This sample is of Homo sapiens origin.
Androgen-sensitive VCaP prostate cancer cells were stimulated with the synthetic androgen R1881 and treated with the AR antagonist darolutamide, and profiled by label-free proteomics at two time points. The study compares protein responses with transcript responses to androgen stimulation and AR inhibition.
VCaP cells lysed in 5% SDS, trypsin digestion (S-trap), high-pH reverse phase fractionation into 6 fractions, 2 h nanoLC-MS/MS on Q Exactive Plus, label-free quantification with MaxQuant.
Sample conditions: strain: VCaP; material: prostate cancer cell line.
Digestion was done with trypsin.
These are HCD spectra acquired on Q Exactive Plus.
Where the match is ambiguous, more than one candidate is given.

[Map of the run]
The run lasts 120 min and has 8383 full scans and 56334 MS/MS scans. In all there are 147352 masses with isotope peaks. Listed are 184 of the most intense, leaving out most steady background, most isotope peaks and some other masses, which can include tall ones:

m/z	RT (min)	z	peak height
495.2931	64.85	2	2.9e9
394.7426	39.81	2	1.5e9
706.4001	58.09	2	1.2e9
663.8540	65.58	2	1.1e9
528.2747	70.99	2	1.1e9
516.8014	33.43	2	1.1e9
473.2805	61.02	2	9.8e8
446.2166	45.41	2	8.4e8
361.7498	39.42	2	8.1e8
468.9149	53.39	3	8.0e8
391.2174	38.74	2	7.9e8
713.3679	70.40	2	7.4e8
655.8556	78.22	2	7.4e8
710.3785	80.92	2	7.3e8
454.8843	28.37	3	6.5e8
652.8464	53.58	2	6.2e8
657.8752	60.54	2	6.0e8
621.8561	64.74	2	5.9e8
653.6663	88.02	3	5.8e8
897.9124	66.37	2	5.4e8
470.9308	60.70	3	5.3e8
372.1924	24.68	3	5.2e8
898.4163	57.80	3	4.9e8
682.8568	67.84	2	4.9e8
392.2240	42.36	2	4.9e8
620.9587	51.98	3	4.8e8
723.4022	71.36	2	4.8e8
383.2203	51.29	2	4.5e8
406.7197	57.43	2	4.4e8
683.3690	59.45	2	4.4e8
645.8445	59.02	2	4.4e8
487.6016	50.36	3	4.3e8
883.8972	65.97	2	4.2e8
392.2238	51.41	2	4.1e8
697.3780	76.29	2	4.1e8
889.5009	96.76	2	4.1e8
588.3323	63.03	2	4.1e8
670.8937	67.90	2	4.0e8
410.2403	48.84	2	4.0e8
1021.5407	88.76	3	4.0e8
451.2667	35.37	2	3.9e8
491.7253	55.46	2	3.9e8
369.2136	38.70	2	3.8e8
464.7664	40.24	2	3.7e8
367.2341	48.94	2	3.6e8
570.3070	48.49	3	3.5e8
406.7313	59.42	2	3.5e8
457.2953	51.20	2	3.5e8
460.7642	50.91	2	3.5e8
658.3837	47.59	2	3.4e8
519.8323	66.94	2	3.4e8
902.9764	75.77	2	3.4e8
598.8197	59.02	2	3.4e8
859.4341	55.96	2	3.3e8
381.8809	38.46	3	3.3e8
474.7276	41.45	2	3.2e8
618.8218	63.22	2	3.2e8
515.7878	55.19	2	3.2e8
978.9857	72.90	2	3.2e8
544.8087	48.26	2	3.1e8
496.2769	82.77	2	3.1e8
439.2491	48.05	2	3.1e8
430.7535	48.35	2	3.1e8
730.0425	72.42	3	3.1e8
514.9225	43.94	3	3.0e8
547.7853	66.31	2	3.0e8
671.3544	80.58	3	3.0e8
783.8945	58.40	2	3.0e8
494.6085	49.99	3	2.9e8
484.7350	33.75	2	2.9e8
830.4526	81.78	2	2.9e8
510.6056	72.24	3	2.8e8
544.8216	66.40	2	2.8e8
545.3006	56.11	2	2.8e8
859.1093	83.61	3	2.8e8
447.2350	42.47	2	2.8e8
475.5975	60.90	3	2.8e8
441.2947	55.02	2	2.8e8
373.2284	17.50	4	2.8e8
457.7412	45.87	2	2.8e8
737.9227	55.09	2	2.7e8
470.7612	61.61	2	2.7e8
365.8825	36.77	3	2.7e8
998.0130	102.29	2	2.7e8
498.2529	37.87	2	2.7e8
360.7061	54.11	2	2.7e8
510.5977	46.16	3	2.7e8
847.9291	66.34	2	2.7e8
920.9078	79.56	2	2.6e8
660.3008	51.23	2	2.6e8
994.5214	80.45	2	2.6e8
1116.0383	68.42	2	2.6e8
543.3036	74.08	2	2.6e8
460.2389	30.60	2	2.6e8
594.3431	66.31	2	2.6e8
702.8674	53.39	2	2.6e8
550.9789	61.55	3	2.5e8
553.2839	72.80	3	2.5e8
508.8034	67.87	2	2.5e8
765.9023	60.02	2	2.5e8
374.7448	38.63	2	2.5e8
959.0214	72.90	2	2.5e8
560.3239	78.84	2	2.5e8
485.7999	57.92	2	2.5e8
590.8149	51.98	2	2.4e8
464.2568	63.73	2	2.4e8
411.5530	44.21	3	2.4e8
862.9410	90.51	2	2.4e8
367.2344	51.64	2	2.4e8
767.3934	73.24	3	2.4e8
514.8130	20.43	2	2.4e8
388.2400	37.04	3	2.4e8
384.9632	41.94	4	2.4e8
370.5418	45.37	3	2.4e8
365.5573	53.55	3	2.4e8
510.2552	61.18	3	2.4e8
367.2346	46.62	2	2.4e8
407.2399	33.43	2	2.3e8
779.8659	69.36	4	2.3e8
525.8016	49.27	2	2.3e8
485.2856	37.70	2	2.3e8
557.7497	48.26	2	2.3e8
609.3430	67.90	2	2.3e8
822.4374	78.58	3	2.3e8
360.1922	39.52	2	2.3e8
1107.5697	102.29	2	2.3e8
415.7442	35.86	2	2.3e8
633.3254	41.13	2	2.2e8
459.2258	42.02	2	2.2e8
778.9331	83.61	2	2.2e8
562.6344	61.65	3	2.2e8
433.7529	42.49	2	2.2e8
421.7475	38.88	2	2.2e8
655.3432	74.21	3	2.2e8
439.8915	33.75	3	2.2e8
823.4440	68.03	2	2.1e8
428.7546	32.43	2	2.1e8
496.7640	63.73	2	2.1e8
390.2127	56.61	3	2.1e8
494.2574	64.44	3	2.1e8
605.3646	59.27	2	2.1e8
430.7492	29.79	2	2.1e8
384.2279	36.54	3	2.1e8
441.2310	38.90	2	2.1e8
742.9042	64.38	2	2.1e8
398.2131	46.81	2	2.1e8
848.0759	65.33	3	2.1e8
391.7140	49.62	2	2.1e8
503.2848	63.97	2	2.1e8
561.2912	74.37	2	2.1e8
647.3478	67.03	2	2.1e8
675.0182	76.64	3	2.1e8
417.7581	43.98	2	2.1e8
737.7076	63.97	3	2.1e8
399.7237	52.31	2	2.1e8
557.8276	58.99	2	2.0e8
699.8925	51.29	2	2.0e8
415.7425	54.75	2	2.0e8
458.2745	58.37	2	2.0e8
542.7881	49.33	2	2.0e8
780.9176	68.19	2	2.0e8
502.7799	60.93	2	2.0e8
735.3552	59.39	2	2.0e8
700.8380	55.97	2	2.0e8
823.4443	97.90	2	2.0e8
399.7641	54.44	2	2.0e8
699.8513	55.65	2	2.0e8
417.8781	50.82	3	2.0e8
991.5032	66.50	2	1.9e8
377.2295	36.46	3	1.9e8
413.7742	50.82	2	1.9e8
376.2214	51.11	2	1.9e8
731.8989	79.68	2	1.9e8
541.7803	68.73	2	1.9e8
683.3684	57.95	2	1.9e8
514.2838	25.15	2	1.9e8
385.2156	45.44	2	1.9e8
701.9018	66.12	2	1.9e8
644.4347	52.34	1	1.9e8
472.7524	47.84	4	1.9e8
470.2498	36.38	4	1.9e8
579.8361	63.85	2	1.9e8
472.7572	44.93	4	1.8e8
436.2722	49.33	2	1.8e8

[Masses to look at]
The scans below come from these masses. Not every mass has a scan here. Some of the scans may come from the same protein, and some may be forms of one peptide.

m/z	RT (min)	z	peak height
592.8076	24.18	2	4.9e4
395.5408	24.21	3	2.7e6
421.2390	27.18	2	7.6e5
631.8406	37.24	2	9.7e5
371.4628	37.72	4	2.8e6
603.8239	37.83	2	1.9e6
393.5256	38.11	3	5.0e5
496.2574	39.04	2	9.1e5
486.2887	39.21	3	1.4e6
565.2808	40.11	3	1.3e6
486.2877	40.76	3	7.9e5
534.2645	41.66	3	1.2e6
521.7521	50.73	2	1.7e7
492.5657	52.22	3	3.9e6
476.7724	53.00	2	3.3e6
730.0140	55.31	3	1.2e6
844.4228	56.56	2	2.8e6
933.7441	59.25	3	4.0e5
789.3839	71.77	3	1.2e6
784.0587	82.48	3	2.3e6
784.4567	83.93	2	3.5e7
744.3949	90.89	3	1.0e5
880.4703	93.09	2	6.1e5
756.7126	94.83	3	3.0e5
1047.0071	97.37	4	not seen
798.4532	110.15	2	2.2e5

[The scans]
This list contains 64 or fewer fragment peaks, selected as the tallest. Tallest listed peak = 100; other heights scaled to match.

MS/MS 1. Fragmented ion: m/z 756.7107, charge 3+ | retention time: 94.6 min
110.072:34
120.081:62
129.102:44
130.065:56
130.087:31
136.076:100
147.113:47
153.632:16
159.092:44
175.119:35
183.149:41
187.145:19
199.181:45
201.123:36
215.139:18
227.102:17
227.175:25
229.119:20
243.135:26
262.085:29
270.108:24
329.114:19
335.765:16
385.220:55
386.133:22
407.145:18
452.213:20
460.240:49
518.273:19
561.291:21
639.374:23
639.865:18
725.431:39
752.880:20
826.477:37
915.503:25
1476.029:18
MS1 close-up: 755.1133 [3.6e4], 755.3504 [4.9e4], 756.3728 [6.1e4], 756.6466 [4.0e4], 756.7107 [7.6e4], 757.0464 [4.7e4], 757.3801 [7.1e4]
Peptide call: unidentified

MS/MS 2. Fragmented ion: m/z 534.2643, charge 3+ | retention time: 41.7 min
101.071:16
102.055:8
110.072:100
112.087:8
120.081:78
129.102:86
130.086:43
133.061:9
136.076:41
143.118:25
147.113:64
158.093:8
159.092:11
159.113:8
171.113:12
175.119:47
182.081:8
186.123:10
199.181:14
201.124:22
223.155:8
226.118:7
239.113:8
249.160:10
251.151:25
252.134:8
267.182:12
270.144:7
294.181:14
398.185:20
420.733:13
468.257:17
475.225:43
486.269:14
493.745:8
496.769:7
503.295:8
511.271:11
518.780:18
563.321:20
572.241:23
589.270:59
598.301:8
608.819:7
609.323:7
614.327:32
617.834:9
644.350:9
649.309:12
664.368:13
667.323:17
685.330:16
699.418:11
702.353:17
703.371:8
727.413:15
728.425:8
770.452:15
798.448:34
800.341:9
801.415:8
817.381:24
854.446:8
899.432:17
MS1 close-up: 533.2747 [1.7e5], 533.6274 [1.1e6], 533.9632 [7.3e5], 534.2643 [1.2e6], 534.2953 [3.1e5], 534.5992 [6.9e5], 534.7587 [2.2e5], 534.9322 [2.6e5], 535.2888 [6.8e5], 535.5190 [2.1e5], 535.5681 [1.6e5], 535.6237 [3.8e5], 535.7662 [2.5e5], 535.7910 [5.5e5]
Peptide call: LHM[Oxidation]LSSVDLNGQDR, probability 99%
Assignments: 101.071 = immonium Q; 110.072 = immonium H; 112.087 = immonium R-NH3; 158.093 = y1-NH3; 175.119 = y1; 223.155 = a2; 251.151 = b2; 398.185 = b3; 475.225 = y4; 511.271 = b4; 572.241 = y5-NH3; 589.270 = y5; 598.301 = b5; 667.323 = b6-H2O; 685.330 = b6; 702.353 = y6; 817.381 = y7; 899.432 = b8
Further peaks fit a co-eluting peptide: RLSEQLAHTPTAFK, charge 3, m/z 533.63; its peaks: 147.113 = y1; 294.181 = y2; 486.269 = b4; 563.321 = y5; 614.327 = b5; 664.368 = y6; 727.413 = b6; 798.448 = b7

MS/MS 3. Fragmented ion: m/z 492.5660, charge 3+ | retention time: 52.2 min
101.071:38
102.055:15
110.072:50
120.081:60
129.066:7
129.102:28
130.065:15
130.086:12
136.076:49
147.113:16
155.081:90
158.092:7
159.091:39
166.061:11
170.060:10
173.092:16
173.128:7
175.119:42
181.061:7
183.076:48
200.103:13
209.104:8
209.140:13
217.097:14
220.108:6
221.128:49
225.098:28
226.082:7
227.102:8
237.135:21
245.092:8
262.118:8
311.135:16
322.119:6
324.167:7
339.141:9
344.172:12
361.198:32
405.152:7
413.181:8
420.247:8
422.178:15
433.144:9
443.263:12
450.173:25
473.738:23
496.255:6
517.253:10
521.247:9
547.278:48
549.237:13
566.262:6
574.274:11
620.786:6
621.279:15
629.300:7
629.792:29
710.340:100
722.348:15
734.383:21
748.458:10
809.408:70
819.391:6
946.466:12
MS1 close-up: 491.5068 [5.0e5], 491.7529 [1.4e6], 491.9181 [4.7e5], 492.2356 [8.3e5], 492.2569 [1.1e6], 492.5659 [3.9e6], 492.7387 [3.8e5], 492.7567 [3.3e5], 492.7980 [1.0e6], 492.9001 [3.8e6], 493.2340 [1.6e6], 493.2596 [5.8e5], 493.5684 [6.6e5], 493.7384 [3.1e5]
Peptide call: EAQNSHVYWWR, probability 99%
Assignments: 101.071 = immonium Q; 102.055 = a1; 110.072 = immonium H; 136.076 = immonium Y; 158.092 = y1-NH3; 159.091 = immonium W; 173.092 = a2; 175.119 = y1; 183.076 = b2-H2O; 200.103 = internal AQ; 209.140 = internal HV-CO; 225.098 = internal SH; 237.135 = internal HV; 311.135 = b3-H2O; 324.167 = internal SHV; 339.141 = internal NSH; 344.172 = y2-NH3; 361.198 = y2; 473.738 = y6^2; 517.253 = y7^2; 547.278 = y3; 574.274 = y8^2; 629.300 = y9-H2O^2; 629.792 = y9-NH3^2; 710.340 = y4; 809.408 = y5; 946.466 = y6

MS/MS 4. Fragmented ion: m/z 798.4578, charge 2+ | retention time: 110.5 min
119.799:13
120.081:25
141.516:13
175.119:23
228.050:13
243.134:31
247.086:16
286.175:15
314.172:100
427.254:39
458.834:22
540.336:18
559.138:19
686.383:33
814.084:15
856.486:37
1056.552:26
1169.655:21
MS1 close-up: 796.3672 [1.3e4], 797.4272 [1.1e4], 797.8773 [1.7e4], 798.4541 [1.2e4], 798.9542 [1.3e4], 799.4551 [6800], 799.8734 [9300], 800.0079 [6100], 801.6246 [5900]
Peptide call: [Formyl]-TIAIIAEGIPEALTR, probability 85%
Assignments: 175.119 = y1; 243.134 = b2; 286.175 = a3; 314.172 = b3; 427.254 = b4; 540.336 = b5; 686.383 = y6; 856.486 = y8; 1056.552 = y10; 1169.655 = y11

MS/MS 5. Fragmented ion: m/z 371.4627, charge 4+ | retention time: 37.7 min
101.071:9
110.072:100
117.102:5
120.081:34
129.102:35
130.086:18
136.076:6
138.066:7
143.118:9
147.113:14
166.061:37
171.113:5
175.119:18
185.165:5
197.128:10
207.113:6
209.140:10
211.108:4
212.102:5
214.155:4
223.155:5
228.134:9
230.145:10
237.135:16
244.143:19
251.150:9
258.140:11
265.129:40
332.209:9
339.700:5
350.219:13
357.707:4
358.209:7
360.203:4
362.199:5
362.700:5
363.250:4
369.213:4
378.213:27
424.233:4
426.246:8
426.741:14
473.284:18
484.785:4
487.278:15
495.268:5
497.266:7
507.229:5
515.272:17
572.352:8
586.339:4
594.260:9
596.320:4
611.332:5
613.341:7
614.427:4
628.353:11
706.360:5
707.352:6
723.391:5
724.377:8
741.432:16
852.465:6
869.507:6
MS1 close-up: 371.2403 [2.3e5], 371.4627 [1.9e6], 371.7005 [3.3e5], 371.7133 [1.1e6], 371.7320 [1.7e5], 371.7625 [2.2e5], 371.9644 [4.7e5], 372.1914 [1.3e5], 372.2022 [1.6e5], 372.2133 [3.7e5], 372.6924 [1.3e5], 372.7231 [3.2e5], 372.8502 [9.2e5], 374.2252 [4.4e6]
Peptide call: [Formyl]-HVLHVQLNRPNK, probability 80%
Assignments: 101.071 = immonium Q; 110.072 = immonium H; 129.102 = y1-H2O; 130.086 = y1-NH3; 138.066 = a1; 147.113 = y1; 166.061 = b1; 212.102 = internal PN; 223.155 = internal LH-CO; 228.134 = internal VQ; 237.135 = a2; 251.150 = internal LH; 258.140 = b4^2; 265.129 = b2; 350.219 = a3; 358.209 = y3; 360.203 = b3-H2O; 362.700 = b6-H2O^2; 369.213 = y9^3; 378.213 = b3; 426.741 = y7-NH3^2; 484.785 = y8^2; 487.278 = a4; 497.266 = b4-H2O; 515.272 = b4; 611.332 = y5-NH3; 628.353 = y5; 741.432 = y6; 852.465 = y7-NH3

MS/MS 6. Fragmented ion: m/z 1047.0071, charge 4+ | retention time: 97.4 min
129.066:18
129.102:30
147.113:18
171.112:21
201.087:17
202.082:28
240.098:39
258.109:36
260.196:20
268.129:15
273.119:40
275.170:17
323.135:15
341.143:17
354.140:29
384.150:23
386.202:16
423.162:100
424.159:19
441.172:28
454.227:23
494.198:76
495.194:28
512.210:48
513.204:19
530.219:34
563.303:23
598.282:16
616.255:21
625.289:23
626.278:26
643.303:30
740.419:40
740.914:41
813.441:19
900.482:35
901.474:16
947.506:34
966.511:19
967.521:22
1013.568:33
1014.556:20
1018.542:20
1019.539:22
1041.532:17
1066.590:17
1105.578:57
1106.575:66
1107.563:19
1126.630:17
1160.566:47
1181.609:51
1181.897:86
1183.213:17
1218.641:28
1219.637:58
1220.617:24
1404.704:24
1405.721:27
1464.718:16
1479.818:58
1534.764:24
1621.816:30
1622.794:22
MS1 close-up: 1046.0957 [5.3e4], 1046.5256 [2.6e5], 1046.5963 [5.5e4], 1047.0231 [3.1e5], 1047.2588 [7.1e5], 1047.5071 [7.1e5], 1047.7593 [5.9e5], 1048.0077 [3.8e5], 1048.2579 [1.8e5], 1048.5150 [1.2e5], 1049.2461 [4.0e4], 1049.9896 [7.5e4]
Peptide call: EQNSALPTSSQDEELM[Oxidation]EVVEKSEEPAGQILSHLSSELK, probability 90%
Assignments: 129.102 = y1-H2O; 147.113 = y1; 240.098 = b2-H2O; 258.109 = b2; 260.196 = y2; 273.119 = internal NSA; 354.140 = b3-H2O; 386.202 = internal NSAL; 441.172 = b4-H2O; 512.210 = b5-H2O; 513.204 = b5-NH3; 530.219 = b5; 563.303 = y5; 616.255 = internal PTSSQD; 625.289 = b6-H2O; 626.278 = b6-NH3; 643.303 = b6; 740.419 = y14^2; 740.914 = y14^2+i; 813.441 = y7; 900.482 = y8; 1013.568 = y9; 1041.532 = y19^2; 1126.630 = y10; 1479.818 = y14

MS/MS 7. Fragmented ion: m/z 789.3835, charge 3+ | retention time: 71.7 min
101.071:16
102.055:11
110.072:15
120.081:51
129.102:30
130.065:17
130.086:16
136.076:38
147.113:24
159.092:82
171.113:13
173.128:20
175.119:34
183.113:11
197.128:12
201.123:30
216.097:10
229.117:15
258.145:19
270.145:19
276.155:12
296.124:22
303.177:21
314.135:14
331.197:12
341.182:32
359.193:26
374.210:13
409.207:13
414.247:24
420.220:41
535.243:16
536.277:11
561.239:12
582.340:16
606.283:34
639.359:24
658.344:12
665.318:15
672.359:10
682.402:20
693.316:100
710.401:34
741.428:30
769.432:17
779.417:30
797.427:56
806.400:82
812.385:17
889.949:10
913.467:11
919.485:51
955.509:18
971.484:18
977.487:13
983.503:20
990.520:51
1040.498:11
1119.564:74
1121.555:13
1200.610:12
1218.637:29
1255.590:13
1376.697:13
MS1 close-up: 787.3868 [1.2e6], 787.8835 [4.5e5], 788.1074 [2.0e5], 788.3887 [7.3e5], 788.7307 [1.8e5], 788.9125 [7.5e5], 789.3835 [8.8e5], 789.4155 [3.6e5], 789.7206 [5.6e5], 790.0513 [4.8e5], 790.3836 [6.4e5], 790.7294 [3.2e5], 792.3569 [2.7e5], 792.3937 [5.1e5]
Peptide call: RGSLPAGASWQNTDLFEM[Oxidation]IEK, probability 99%
Assignments: 101.071 = immonium Q; 102.055 = immonium E; 120.081 = immonium F; 129.102 = y1-H2O; 130.086 = y1-NH3; 147.113 = y1; 159.092 = immonium W; 216.097 = internal GAS; 258.145 = y2-H2O; 276.155 = y2; 414.247 = b4; 536.277 = y4; 582.340 = b6; 639.359 = b7; 665.318 = y5; 682.402 = a8; 710.401 = b8; 769.432 = a9; 779.417 = b9-H2O; 797.427 = b9; 812.385 = y6; 955.509 = a10; 983.503 = b10; 1040.498 = y8; 1255.590 = y10

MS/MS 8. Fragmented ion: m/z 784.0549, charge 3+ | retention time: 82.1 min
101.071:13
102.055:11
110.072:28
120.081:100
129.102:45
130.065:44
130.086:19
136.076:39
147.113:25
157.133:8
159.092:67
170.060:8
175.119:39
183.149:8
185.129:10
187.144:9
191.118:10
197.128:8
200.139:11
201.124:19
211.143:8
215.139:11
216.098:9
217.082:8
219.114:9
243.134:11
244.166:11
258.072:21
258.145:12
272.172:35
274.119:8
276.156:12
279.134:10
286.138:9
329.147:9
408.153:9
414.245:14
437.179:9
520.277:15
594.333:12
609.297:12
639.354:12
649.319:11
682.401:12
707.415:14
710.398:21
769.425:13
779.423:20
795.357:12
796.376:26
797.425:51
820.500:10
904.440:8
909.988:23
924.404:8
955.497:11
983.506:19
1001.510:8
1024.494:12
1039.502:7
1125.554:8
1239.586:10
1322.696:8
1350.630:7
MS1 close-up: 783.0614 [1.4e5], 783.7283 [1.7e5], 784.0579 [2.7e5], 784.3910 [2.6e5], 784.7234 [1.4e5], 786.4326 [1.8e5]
Relative to scan 7, the neutral mass is about 15.99 Da lighter. The peaks in common include that scan's b4, b7, b8, b9, b10, y1 and y2. Shifted by that mass: that scan's y5 to 649.319, y8 to 1024.494, y10 to 1239.586.
Peptide call: RGSLPAGASWQNTDLFEMIEK, probability 99%
Assignments: 101.071 = immonium Q; 102.055 = immonium E; 120.081 = immonium F; 129.102 = y1-H2O; 130.086 = y1-NH3; 147.113 = y1; 159.092 = immonium W; 183.149 = internal LP-CO; 201.124 = internal SL; 211.143 = internal LP; 215.139 = internal IE-CO; 216.098 = internal NT; 217.082 = internal TD; 243.134 = internal IE; 258.145 = y2-H2O; 274.119 = internal SW; 276.156 = y2; 414.245 = b4; 520.277 = y4; 639.354 = b7; 649.319 = y5; 682.401 = a8; 710.398 = b8; 769.425 = a9; 779.423 = b9-H2O; 796.376 = y6; 797.425 = b9; 983.506 = b10; 1024.494 = y8; 1125.554 = y9; 1239.586 = y10; 1350.630 = y11-NH3

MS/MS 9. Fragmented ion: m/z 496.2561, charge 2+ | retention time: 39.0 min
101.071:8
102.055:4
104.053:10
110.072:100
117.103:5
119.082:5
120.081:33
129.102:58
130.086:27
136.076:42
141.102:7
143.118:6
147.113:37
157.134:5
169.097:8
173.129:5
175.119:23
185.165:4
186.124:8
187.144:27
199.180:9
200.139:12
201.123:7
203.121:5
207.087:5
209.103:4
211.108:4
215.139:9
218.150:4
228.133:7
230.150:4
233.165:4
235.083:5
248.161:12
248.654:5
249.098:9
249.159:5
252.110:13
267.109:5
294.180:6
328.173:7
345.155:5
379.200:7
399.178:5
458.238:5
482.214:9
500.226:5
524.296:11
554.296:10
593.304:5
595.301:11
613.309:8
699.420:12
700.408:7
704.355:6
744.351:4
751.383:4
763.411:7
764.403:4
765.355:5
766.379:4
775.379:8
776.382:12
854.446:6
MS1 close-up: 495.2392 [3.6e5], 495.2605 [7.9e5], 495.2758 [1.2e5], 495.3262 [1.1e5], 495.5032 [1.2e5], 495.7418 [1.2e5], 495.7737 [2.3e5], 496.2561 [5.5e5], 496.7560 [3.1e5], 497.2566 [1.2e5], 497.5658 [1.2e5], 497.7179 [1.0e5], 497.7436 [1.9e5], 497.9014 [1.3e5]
Peptide call: HNFTIMTK, probability 99%
Assignments: 104.053 = immonium M; 110.072 = immonium H; 120.081 = immonium F; 129.102 = y1-H2O; 130.086 = y1-NH3; 147.113 = y1; 187.144 = internal TI-CO; 215.139 = internal TI; 230.150 = y2-H2O; 235.083 = b2-NH3; 248.161 = y2; 252.110 = b2; 379.200 = y3; 399.178 = b3; 482.214 = b4-H2O; 500.226 = b4; 595.301 = b5-H2O; 613.309 = b5; 744.351 = b6; 854.446 = y7

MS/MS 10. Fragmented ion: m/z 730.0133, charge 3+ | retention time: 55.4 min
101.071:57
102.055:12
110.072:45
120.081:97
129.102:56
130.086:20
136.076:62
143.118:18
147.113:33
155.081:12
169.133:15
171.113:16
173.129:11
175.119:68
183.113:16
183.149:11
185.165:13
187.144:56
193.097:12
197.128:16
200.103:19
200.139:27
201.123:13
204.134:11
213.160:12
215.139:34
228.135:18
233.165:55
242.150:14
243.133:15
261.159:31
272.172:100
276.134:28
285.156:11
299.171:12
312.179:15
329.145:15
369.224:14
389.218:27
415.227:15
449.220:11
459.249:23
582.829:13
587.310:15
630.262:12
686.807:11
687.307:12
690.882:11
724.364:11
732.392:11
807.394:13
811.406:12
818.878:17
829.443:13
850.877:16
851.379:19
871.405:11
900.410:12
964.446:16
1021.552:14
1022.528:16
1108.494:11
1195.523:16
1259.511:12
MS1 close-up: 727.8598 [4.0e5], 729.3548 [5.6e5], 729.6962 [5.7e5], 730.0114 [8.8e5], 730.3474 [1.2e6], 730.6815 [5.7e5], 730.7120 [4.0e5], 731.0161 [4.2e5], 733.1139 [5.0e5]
Peptide call: IFQVAQELSGEDM[Oxidation]HQFHR, probability 99%
Assignments: 101.071 = immonium Q; 102.055 = immonium E; 110.072 = immonium H; 120.081 = immonium F; 175.119 = y1; 233.165 = a2; 261.159 = b2; 299.171 = internal QVA; 312.179 = y2; 329.145 = internal AQE; 389.218 = b3; 459.249 = y3; 587.310 = y4; 630.262 = y10^2; 686.807 = y11^2; 687.307 = y11^2+i; 724.364 = y5; 818.878 = y14-CH4SO^2; 850.877 = y14^2; 851.379 = y14^2+i; 871.405 = y6; 900.410 = y15^2; 964.446 = y16^2; 1108.494 = y9-CH4SO; 1195.523 = y10-CH4SO; 1259.511 = y10

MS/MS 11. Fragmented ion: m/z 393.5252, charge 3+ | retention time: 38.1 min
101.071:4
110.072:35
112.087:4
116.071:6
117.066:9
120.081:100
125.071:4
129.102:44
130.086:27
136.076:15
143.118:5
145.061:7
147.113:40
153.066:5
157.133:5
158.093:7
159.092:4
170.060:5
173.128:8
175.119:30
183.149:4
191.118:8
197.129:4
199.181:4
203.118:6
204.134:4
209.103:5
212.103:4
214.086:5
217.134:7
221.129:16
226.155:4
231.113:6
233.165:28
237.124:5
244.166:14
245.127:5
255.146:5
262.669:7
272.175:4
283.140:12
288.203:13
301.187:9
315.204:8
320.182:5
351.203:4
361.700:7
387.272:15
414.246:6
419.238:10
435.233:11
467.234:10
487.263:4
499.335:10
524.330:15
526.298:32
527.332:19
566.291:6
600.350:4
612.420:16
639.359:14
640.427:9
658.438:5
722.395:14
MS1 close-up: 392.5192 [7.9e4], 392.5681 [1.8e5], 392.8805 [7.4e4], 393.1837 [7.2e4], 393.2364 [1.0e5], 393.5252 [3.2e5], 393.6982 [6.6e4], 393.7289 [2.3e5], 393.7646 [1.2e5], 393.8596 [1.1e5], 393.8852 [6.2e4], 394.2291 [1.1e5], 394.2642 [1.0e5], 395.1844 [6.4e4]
Peptide call: GSTFM[Oxidation]DHVLR, probability 99%
Assignments: 110.072 = immonium H; 112.087 = immonium R-NH3; 117.066 = a2; 120.081 = immonium F; 145.061 = b2; 158.093 = y1-NH3; 175.119 = y1; 262.669 = y4^2; 288.203 = y2; 320.182 = y5^2; 387.272 = y3; 435.233 = y7-CH4SO^2; 467.234 = y7^2; 524.330 = y4; 639.359 = y5; 722.395 = y6-CH4SO

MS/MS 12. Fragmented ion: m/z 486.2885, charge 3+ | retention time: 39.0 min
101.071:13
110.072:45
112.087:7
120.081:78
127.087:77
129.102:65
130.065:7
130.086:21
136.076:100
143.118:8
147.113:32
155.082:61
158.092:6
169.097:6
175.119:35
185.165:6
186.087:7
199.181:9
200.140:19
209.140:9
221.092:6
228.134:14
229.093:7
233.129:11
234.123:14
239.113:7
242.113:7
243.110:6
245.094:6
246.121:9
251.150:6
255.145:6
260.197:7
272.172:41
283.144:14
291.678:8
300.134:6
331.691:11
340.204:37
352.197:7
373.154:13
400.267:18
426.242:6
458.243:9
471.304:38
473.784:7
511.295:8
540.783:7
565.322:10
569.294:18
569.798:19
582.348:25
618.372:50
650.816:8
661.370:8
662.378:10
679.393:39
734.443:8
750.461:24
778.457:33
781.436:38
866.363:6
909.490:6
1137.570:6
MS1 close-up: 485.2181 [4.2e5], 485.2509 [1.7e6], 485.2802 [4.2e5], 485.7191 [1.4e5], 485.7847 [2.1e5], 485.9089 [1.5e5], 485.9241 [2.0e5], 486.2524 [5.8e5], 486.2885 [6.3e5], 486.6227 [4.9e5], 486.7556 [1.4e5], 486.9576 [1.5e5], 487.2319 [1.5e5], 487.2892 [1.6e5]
Peptide call: [Acetyl]-AQLRPAVPPGRPR, probability 99%
Assignments: 101.071 = immonium Q; 112.087 = immonium R-NH3; 158.092 = y1-NH3; 175.119 = y1; 242.113 = b2; 255.145 = y2-NH3; 272.172 = y2; 291.678 = y5^2; 340.204 = b6^2; 473.784 = y9^2; 511.295 = b4; 565.322 = y5-NH3; 582.348 = y5; 661.370 = b6-H2O; 662.378 = y6-NH3; 679.393 = b6; 750.461 = a7; 778.457 = b7

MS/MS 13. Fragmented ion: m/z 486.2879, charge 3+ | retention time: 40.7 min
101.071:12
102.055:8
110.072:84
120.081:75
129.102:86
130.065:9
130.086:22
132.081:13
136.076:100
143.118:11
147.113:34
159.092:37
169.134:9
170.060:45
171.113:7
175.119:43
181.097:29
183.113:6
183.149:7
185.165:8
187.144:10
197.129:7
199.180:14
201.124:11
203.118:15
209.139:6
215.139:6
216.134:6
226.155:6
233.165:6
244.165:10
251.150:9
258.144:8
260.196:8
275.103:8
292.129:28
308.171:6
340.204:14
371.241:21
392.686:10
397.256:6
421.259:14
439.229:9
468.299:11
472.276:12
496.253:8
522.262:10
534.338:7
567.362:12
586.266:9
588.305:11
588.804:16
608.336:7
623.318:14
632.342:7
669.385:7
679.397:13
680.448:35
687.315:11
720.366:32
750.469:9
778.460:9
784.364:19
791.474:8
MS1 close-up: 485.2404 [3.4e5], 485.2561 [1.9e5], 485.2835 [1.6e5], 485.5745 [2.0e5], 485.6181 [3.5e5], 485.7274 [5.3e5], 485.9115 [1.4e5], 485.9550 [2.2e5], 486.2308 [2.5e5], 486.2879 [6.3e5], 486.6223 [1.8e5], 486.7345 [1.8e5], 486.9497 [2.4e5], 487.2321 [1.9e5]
Peptide call: [Acetyl]-AQLRPAVPPGRPR, probability 50%
Assignments: 101.071 = immonium Q; 175.119 = y1; 340.204 = b6^2; 679.397 = b6; 778.460 = b7

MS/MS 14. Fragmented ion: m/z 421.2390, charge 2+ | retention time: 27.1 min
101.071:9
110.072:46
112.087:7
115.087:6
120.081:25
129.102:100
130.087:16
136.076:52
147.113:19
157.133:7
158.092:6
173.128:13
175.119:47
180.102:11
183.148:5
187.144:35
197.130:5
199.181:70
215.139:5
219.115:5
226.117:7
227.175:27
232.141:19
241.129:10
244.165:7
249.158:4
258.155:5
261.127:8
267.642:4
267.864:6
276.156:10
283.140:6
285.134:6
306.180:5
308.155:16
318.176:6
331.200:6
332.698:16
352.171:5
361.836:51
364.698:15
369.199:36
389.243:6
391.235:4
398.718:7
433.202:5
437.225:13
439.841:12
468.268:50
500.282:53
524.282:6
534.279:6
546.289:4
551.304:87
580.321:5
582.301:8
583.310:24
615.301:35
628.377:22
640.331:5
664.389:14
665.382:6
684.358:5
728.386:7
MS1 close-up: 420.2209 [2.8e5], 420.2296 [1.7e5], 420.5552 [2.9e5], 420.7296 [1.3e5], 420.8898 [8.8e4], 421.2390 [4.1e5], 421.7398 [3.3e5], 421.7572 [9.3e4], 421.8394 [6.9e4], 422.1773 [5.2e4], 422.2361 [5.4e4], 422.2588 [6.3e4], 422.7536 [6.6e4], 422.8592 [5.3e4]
Peptide call: LLM[Oxidation]VHGR, probability 99%
Assignments: 110.072 = immonium H; 112.087 = immonium R-NH3; 158.092 = y1-NH3; 175.119 = y1; 199.181 = a2; 227.175 = b2; 232.141 = y2; 276.156 = y5-CH4SO^2; 308.155 = y5^2; 332.698 = y6-CH4SO^2; 352.171 = y3-NH3; 364.698 = y6^2; 369.199 = y3; 389.243 = parent-CH4SO^2; 468.268 = y4; 551.304 = y5-CH4SO; 615.301 = y5; 664.389 = y6-CH4SO; 728.386 = y6

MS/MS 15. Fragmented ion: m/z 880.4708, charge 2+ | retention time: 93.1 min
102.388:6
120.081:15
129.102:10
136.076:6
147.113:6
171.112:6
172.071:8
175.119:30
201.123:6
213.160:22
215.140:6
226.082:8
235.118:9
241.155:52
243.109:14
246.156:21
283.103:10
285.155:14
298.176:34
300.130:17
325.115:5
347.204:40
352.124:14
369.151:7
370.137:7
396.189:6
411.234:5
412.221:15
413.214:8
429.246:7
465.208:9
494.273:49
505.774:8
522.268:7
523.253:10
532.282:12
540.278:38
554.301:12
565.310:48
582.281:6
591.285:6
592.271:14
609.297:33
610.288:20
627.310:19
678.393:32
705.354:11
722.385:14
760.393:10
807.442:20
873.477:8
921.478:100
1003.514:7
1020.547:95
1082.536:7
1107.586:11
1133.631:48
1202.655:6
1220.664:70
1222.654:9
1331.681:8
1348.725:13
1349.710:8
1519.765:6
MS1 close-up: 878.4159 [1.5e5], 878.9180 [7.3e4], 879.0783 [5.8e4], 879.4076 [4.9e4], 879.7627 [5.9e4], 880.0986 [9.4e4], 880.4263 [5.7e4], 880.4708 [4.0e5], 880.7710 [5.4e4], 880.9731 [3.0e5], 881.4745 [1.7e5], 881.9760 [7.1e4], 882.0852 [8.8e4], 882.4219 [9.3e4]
Peptide call: [Formyl]-VIGNQSLVNELAFTAR, probability 65%
Assignments: 120.081 = immonium F; 171.112 = internal IG; 172.071 = internal GN; 175.119 = y1; 201.123 = internal SL; 213.160 = a2; 241.155 = b2; 243.109 = internal NQ; 246.156 = y2; 285.155 = internal IGN; 298.176 = b3; 300.130 = internal GNQ; 347.204 = y3; 412.221 = b4; 413.214 = internal IGNQ; 494.273 = y4; 522.268 = b5-H2O; 523.253 = b5-NH3; 540.278 = b5; 565.310 = y5; 609.297 = b6-H2O; 610.288 = b6-NH3; 627.310 = b6; 678.393 = y6; 722.385 = b7-H2O; 760.393 = y14^2; 807.442 = y7; 921.478 = y8; 1003.514 = y9-NH3; 1020.547 = y9; 1133.631 = y10; 1202.655 = y11-H2O; 1220.664 = y11; 1348.725 = y12

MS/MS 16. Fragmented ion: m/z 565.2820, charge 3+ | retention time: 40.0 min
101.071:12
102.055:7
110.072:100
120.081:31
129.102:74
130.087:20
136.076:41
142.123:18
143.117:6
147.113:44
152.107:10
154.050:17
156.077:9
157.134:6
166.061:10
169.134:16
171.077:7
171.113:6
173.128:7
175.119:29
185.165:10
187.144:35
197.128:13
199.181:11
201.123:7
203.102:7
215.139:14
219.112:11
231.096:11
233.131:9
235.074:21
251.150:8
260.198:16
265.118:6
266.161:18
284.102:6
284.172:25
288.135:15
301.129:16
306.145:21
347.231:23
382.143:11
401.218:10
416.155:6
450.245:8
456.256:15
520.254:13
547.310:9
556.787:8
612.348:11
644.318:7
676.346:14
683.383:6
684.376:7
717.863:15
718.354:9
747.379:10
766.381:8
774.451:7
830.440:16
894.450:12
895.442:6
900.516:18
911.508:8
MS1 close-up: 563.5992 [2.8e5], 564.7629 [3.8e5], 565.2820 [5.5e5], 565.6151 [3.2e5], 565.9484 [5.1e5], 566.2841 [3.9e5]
Peptide call: LTEYM[Oxidation]EHTYLIHK, probability 90%
Assignments: 102.055 = immonium E; 110.072 = immonium H; 129.102 = y1-H2O; 130.087 = y1-NH3; 136.076 = immonium Y; 147.113 = y1; 187.144 = a2; 197.128 = b2-H2O; 215.139 = b2; 266.161 = y2-H2O; 284.172 = y2; 456.256 = y7^2; 774.451 = y6; 911.508 = y7

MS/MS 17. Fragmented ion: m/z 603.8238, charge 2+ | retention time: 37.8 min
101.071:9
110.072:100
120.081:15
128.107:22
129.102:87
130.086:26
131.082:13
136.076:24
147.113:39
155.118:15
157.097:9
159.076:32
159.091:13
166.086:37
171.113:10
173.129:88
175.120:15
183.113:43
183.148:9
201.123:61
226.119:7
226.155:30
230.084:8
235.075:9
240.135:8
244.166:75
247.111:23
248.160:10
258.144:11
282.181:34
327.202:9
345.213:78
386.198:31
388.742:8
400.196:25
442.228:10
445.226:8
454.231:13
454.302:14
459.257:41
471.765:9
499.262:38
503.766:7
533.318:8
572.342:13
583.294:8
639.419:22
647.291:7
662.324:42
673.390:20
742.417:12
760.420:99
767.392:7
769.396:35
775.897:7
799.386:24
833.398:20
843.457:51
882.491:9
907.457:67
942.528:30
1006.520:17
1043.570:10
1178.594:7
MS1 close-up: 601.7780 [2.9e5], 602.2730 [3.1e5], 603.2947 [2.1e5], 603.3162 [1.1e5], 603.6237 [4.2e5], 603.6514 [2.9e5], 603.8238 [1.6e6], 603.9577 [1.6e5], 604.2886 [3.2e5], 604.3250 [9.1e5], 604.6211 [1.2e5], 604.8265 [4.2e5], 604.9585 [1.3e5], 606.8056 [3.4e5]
Peptide call: VTVM[Oxidation]STINPTK, probability 99%
Assignments: 129.102 = y1-H2O; 130.086 = y1-NH3; 147.113 = y1; 173.129 = a2; 183.113 = b2-H2O; 201.123 = b2; 235.075 = internal M[Oxidation]S; 247.111 = internal VM[Oxidation]; 248.160 = y2; 282.181 = b3-H2O; 327.202 = y3-H2O; 345.213 = y3; 442.228 = y4-NH3; 445.226 = y8-H2O^2; 454.231 = y8^2; 459.257 = y4; 471.765 = y9-CH4SO^2; 503.766 = y9^2; 572.342 = y5; 673.390 = y6; 760.420 = y7; 843.457 = y8-CH4SO; 907.457 = y8; 942.528 = y9-CH4SO; 1006.520 = y9; 1043.570 = y10-CH4SO

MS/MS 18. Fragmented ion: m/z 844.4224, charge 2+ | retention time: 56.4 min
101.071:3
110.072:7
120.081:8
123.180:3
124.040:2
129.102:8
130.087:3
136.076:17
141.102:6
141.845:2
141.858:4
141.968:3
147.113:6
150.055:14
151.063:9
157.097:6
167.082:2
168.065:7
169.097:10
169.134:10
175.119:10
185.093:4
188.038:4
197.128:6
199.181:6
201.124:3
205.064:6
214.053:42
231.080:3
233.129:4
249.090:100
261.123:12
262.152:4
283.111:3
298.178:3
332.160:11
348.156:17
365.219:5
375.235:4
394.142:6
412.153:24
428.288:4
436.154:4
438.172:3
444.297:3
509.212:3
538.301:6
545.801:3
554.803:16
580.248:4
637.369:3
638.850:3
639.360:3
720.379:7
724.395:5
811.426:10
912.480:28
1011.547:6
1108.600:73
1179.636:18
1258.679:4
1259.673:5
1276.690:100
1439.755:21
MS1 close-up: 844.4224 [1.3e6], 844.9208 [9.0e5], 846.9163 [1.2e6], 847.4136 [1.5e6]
Peptide call: TM[Oxidation]YPAPVTSSVYLSR, probability 99%
Assignments: 136.076 = immonium Y; 141.102 = internal PA-CO; 169.097 = internal PA; 169.134 = internal PV-CO; 175.119 = y1; 185.093 = b2-CH4SO; 197.128 = internal PV; 201.124 = internal VT; 231.080 = b2-H2O; 233.129 = internal YP-CO; 249.090 = b2; 261.123 = internal YP; 262.152 = y2; 298.178 = internal PVT; 332.160 = internal YPA; 348.156 = b3-CH4SO; 365.219 = internal PAPV; 375.235 = y3; 394.142 = b3-H2O; 412.153 = b3; 509.212 = b4; 538.301 = y4; 545.801 = y10-H2O^2; 554.803 = y10^2; 580.248 = b5; 637.369 = y5; 638.850 = y12^2; 720.379 = y13^2; 724.395 = y6; 811.426 = y7; 912.480 = y8; 1011.547 = y9; 1108.600 = y10; 1179.636 = y11; 1258.679 = y12-H2O; 1259.673 = y12-NH3; 1276.690 = y12; 1439.755 = y13

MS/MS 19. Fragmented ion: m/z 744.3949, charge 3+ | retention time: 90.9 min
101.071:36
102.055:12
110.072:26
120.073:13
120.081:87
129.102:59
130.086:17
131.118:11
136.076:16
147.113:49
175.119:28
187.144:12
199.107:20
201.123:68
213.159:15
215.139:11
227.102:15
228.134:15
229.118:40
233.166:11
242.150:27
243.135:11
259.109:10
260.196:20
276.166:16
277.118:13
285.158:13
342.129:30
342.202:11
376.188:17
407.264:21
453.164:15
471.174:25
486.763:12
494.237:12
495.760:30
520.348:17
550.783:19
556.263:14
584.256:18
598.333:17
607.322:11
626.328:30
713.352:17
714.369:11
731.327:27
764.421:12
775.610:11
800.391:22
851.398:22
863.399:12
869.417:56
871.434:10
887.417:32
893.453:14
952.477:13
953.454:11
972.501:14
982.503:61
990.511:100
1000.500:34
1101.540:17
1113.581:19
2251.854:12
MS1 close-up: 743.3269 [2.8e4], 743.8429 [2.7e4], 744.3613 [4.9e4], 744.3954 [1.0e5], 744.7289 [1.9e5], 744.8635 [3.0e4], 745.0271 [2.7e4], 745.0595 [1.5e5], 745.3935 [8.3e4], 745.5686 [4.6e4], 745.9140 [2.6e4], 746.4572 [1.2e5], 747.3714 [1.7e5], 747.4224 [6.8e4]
Peptide call: DIFLHSSSLLQPEDELFLK, probability 99%
Assignments: 101.071 = immonium Q; 102.055 = immonium E; 110.072 = immonium H; 120.081 = immonium F; 129.102 = y1-H2O; 130.086 = y1-NH3; 147.113 = y1; 199.107 = internal PE-CO; 201.123 = a2; 215.139 = internal EL-CO; 227.102 = internal PE; 229.118 = b2; 242.150 = internal LQ; 243.135 = internal EL; 260.196 = y2; 342.129 = internal PED; 376.188 = b3; 407.264 = y3; 471.174 = internal PEDE; 486.763 = y8-H2O^2; 495.760 = y8^2; 520.348 = y4; 550.783 = y9-H2O^2; 584.256 = internal PEDEL; 598.333 = a5; 607.322 = y10-H2O^2; 626.328 = b5; 713.352 = b6; 731.327 = internal PEDELF; 764.421 = y6; 800.391 = b7; 869.417 = b8-H2O; 887.417 = b8; 893.453 = y7; 972.501 = y8-H2O; 982.503 = b9-H2O; 990.511 = y8; 1000.500 = b9; 1101.540 = y9-NH3; 1113.581 = b10

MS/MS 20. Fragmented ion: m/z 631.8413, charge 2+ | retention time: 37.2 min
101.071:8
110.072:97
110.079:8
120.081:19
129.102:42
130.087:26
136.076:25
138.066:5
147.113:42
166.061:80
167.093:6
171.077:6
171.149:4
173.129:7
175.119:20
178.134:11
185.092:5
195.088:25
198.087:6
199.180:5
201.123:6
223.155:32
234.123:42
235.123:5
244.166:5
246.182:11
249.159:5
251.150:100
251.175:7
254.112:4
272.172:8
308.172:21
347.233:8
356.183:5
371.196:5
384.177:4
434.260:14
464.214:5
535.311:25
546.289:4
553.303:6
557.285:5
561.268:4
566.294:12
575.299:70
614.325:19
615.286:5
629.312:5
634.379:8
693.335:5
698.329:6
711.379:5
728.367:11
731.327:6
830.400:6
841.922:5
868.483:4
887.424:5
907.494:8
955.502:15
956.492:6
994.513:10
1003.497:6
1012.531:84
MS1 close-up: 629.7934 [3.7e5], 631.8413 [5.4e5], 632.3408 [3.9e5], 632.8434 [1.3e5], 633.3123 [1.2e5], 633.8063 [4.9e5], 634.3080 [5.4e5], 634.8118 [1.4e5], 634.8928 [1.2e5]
Peptide call: IHGSSFVTSTVK, probability 99%
Assignments: 110.072 = immonium H; 120.081 = immonium F; 129.102 = y1-H2O; 130.087 = y1-NH3; 147.113 = y1; 167.093 = internal HG-CO; 173.129 = internal VT-CO; 195.088 = internal HG; 201.123 = internal VT; 223.155 = a2; 246.182 = y2; 251.150 = b2; 308.172 = b3; 347.233 = y3; 434.260 = y4; 535.311 = y5; 566.294 = y11-H2O^2; 575.299 = y11^2; 629.312 = b6; 634.379 = y6; 728.367 = b7; 868.483 = y8; 955.502 = y9; 994.513 = y10-H2O; 1012.531 = y10

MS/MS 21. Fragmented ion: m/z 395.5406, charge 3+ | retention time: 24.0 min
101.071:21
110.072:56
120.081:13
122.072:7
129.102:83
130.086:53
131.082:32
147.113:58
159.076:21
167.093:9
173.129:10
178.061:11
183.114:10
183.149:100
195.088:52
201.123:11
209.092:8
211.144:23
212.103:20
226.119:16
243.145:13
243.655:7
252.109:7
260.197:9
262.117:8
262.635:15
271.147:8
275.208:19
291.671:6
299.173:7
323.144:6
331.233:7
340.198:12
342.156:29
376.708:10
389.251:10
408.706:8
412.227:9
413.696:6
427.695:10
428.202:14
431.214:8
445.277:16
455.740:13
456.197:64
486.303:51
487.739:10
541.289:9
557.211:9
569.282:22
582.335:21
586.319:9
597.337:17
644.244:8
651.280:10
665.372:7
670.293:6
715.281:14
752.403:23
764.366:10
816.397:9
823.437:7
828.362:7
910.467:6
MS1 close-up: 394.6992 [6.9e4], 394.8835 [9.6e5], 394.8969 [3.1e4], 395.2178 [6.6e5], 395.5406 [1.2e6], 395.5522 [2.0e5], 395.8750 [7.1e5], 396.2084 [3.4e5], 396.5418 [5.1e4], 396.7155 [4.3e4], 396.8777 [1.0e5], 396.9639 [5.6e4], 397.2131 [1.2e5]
Peptide call: PLSASM[Oxidation]HNAIK, probability 99%
Assignments: 110.072 = immonium H; 129.102 = y1-H2O; 130.086 = y1-NH3; 147.113 = y1; 183.149 = a2; 211.144 = b2; 260.197 = y2; 291.671 = y5^2; 299.173 = internal NAI; 323.144 = internal HNA; 331.233 = y3; 376.708 = y7-CH4SO^2; 408.706 = y7^2; 427.695 = b8^2; 445.277 = y4; 455.740 = y9-CH4SO^2; 487.739 = y9^2; 582.335 = y5; 665.372 = y6-CH4SO; 752.403 = y7-CH4SO; 816.397 = y7; 823.437 = y8-CH4SO

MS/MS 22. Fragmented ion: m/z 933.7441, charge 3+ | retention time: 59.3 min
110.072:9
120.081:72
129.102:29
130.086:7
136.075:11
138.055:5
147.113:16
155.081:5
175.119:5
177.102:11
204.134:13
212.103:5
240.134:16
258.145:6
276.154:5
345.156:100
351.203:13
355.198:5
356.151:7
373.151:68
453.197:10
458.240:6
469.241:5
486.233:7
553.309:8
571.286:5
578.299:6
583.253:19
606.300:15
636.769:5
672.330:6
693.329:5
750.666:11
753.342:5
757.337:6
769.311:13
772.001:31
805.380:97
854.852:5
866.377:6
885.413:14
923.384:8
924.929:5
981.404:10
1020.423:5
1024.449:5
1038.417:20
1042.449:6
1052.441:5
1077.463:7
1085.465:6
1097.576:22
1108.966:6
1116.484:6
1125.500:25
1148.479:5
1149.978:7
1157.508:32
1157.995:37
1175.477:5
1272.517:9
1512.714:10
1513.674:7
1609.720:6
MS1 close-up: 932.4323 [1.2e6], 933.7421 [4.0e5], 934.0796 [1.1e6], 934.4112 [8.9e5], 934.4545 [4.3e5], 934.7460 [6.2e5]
Peptide call: [Gln->pyro-Glu]-QGGFLPGGGSLHSTM[Oxidation]TPHGPDADC[Carbamidomethyl]FEK, probability 90%
Assignments: 110.072 = immonium H; 120.081 = immonium F; 129.102 = y1-H2O; 130.086 = y1-NH3; 147.113 = y1; 212.103 = internal PGG; 258.145 = y2-H2O; 276.154 = y2; 345.156 = a4; 373.151 = b4; 458.240 = a5; 469.241 = internal PGGGSL; 486.233 = b5; 583.253 = y4; 636.769 = y11^2; 769.311 = y6; 854.852 = y15^2; 923.384 = y16^2; 981.404 = y8; 1020.423 = y9-H2O; 1038.417 = y9; 1042.449 = b22-H2O^2; 1108.966 = b23^2; 1125.500 = y22-CH4SO^2; 1148.479 = y22-H2O^2; 1157.508 = y22^2; 1175.477 = y10; 1272.517 = y11

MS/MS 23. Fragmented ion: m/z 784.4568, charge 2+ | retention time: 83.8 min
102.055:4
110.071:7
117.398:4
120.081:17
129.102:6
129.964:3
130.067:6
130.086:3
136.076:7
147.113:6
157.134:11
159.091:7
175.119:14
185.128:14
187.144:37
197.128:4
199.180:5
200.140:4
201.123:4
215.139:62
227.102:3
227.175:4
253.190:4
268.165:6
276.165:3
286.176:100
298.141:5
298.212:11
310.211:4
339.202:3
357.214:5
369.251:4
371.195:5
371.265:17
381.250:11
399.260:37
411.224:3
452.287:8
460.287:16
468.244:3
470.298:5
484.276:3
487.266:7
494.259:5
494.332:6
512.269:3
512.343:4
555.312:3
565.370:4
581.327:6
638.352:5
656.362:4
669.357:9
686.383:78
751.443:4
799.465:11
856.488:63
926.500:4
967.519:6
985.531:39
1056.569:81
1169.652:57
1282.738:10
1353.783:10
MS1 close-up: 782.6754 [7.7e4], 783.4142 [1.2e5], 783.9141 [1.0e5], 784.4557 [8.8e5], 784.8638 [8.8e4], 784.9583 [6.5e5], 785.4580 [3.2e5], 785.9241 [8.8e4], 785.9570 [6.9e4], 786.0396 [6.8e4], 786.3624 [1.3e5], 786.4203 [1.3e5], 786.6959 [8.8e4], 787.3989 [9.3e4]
Against scan 4, the neutral mass is about 28.00 Da lighter. Shared peaks include scan 4's y1, y6, y8, y10 and y11. Moved by the same mass: that scan's b2 to 215.139, b3 to 286.176, b4 to 399.260, b5 to 512.343.
Peptide call: TIAIIAEGIPEALTR, probability 99%
Assignments: 102.055 = immonium E; 157.134 = internal IA-CO; 175.119 = y1; 185.128 = internal IA; 187.144 = a2; 197.128 = b2-H2O; 199.180 = internal II-CO; 215.139 = b2; 227.102 = internal PE; 227.175 = internal II; 268.165 = b3-H2O; 276.165 = y2; 286.176 = b3; 298.141 = internal PEA; 298.212 = internal IAI; 369.251 = internal AIIA; 371.195 = internal IAEG; 371.265 = a4; 381.250 = b4-H2O; 399.260 = b4; 411.224 = internal IPEA; 460.287 = y4; 494.332 = b5-H2O; 512.269 = internal PEALT; 512.343 = b5; 565.370 = b6-H2O; 669.357 = y6-NH3; 686.383 = y6; 799.465 = y7; 856.488 = y8; 967.519 = y9-H2O; 985.531 = y9; 1056.569 = y10; 1169.652 = y11; 1282.738 = y12; 1353.783 = y13

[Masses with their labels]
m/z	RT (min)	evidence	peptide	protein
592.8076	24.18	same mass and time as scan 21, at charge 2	PLSASM[Oxidation]HNAIK	EIF2B4
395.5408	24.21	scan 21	PLSASM[Oxidation]HNAIK	EIF2B4
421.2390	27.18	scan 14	LLM[Oxidation]VHGR	ATP9A (or a close relative)
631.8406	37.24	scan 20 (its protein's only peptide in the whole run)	IHGSSFVTSTVK	YEATS2 (rests on one peptide)
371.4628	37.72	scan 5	[Formyl]-HVLHVQLNRPNK (uncertain)	ECH1, if the peptide is right
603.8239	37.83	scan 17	VTVM[Oxidation]STINPTK	PRP4K
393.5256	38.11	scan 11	GSTFM[Oxidation]DHVLR	ACLY
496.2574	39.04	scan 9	HNFTIMTK	CAB39
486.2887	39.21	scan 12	[Acetyl]-AQLRPAVPPGRPR	RAP1GAP
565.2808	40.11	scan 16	LTEYM[Oxidation]EHTYLIHK	OSBPL1A
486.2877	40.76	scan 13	[Acetyl]-AQLRPAVPPGRPR (only a guess)	RAP1GAP, if the peptide is right
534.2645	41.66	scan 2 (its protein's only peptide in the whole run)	LHM[Oxidation]LSSVDLNGQDR	VLDLR (rests on one peptide)
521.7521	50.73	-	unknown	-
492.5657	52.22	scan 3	EAQNSHVYWWR	POLDIP2
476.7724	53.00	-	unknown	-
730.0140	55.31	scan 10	IFQVAQELSGEDM[Oxidation]HQFHR	TSNAX
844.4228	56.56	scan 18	TM[Oxidation]YPAPVTSSVYLSR	ELP1
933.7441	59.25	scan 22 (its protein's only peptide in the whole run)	[Gln->pyro-Glu]-QGGFLPGGGSLHSTM[Oxidation]TPHGPDADC[Carbamidomethyl]FEK	HGD (rests on one peptide)
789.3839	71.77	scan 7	RGSLPAGASWQNTDLFEM[Oxidation]IEK	RAP1GAP
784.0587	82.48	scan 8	RGSLPAGASWQNTDLFEMIEK	RAP1GAP
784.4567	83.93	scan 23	TIAIIAEGIPEALTR	ACLY
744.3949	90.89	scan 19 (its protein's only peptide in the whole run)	DIFLHSSSLLQPEDELFLK	SMYD4 (rests on one peptide)
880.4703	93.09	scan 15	[Formyl]-VIGNQSLVNELAFTAR (uncertain)	ECH1, if the peptide is right
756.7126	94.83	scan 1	unknown	-
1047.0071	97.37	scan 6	EQNSALPTSSQDEELM[Oxidation]EVVEKSEEPAGQILSHLSSELK	SRRM2
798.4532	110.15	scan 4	[Formyl]-TIAIIAEGIPEALTR	ACLY

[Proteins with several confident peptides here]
- Scans 4, 11 and 23: 2 peptides of ATP-citrate synthase (ACLY, P53396). These scans cover residues 593-607 and 694-703 of its 1101 residues.
- Scans 7, 8 and 12: 2 peptides of Isoform 3 of Rap1 GTPase-activating protein 1 (RAP1GAP, P47736-3). These scans cover residues 2-35 of its 693 residues. Scan 13 may belong here too.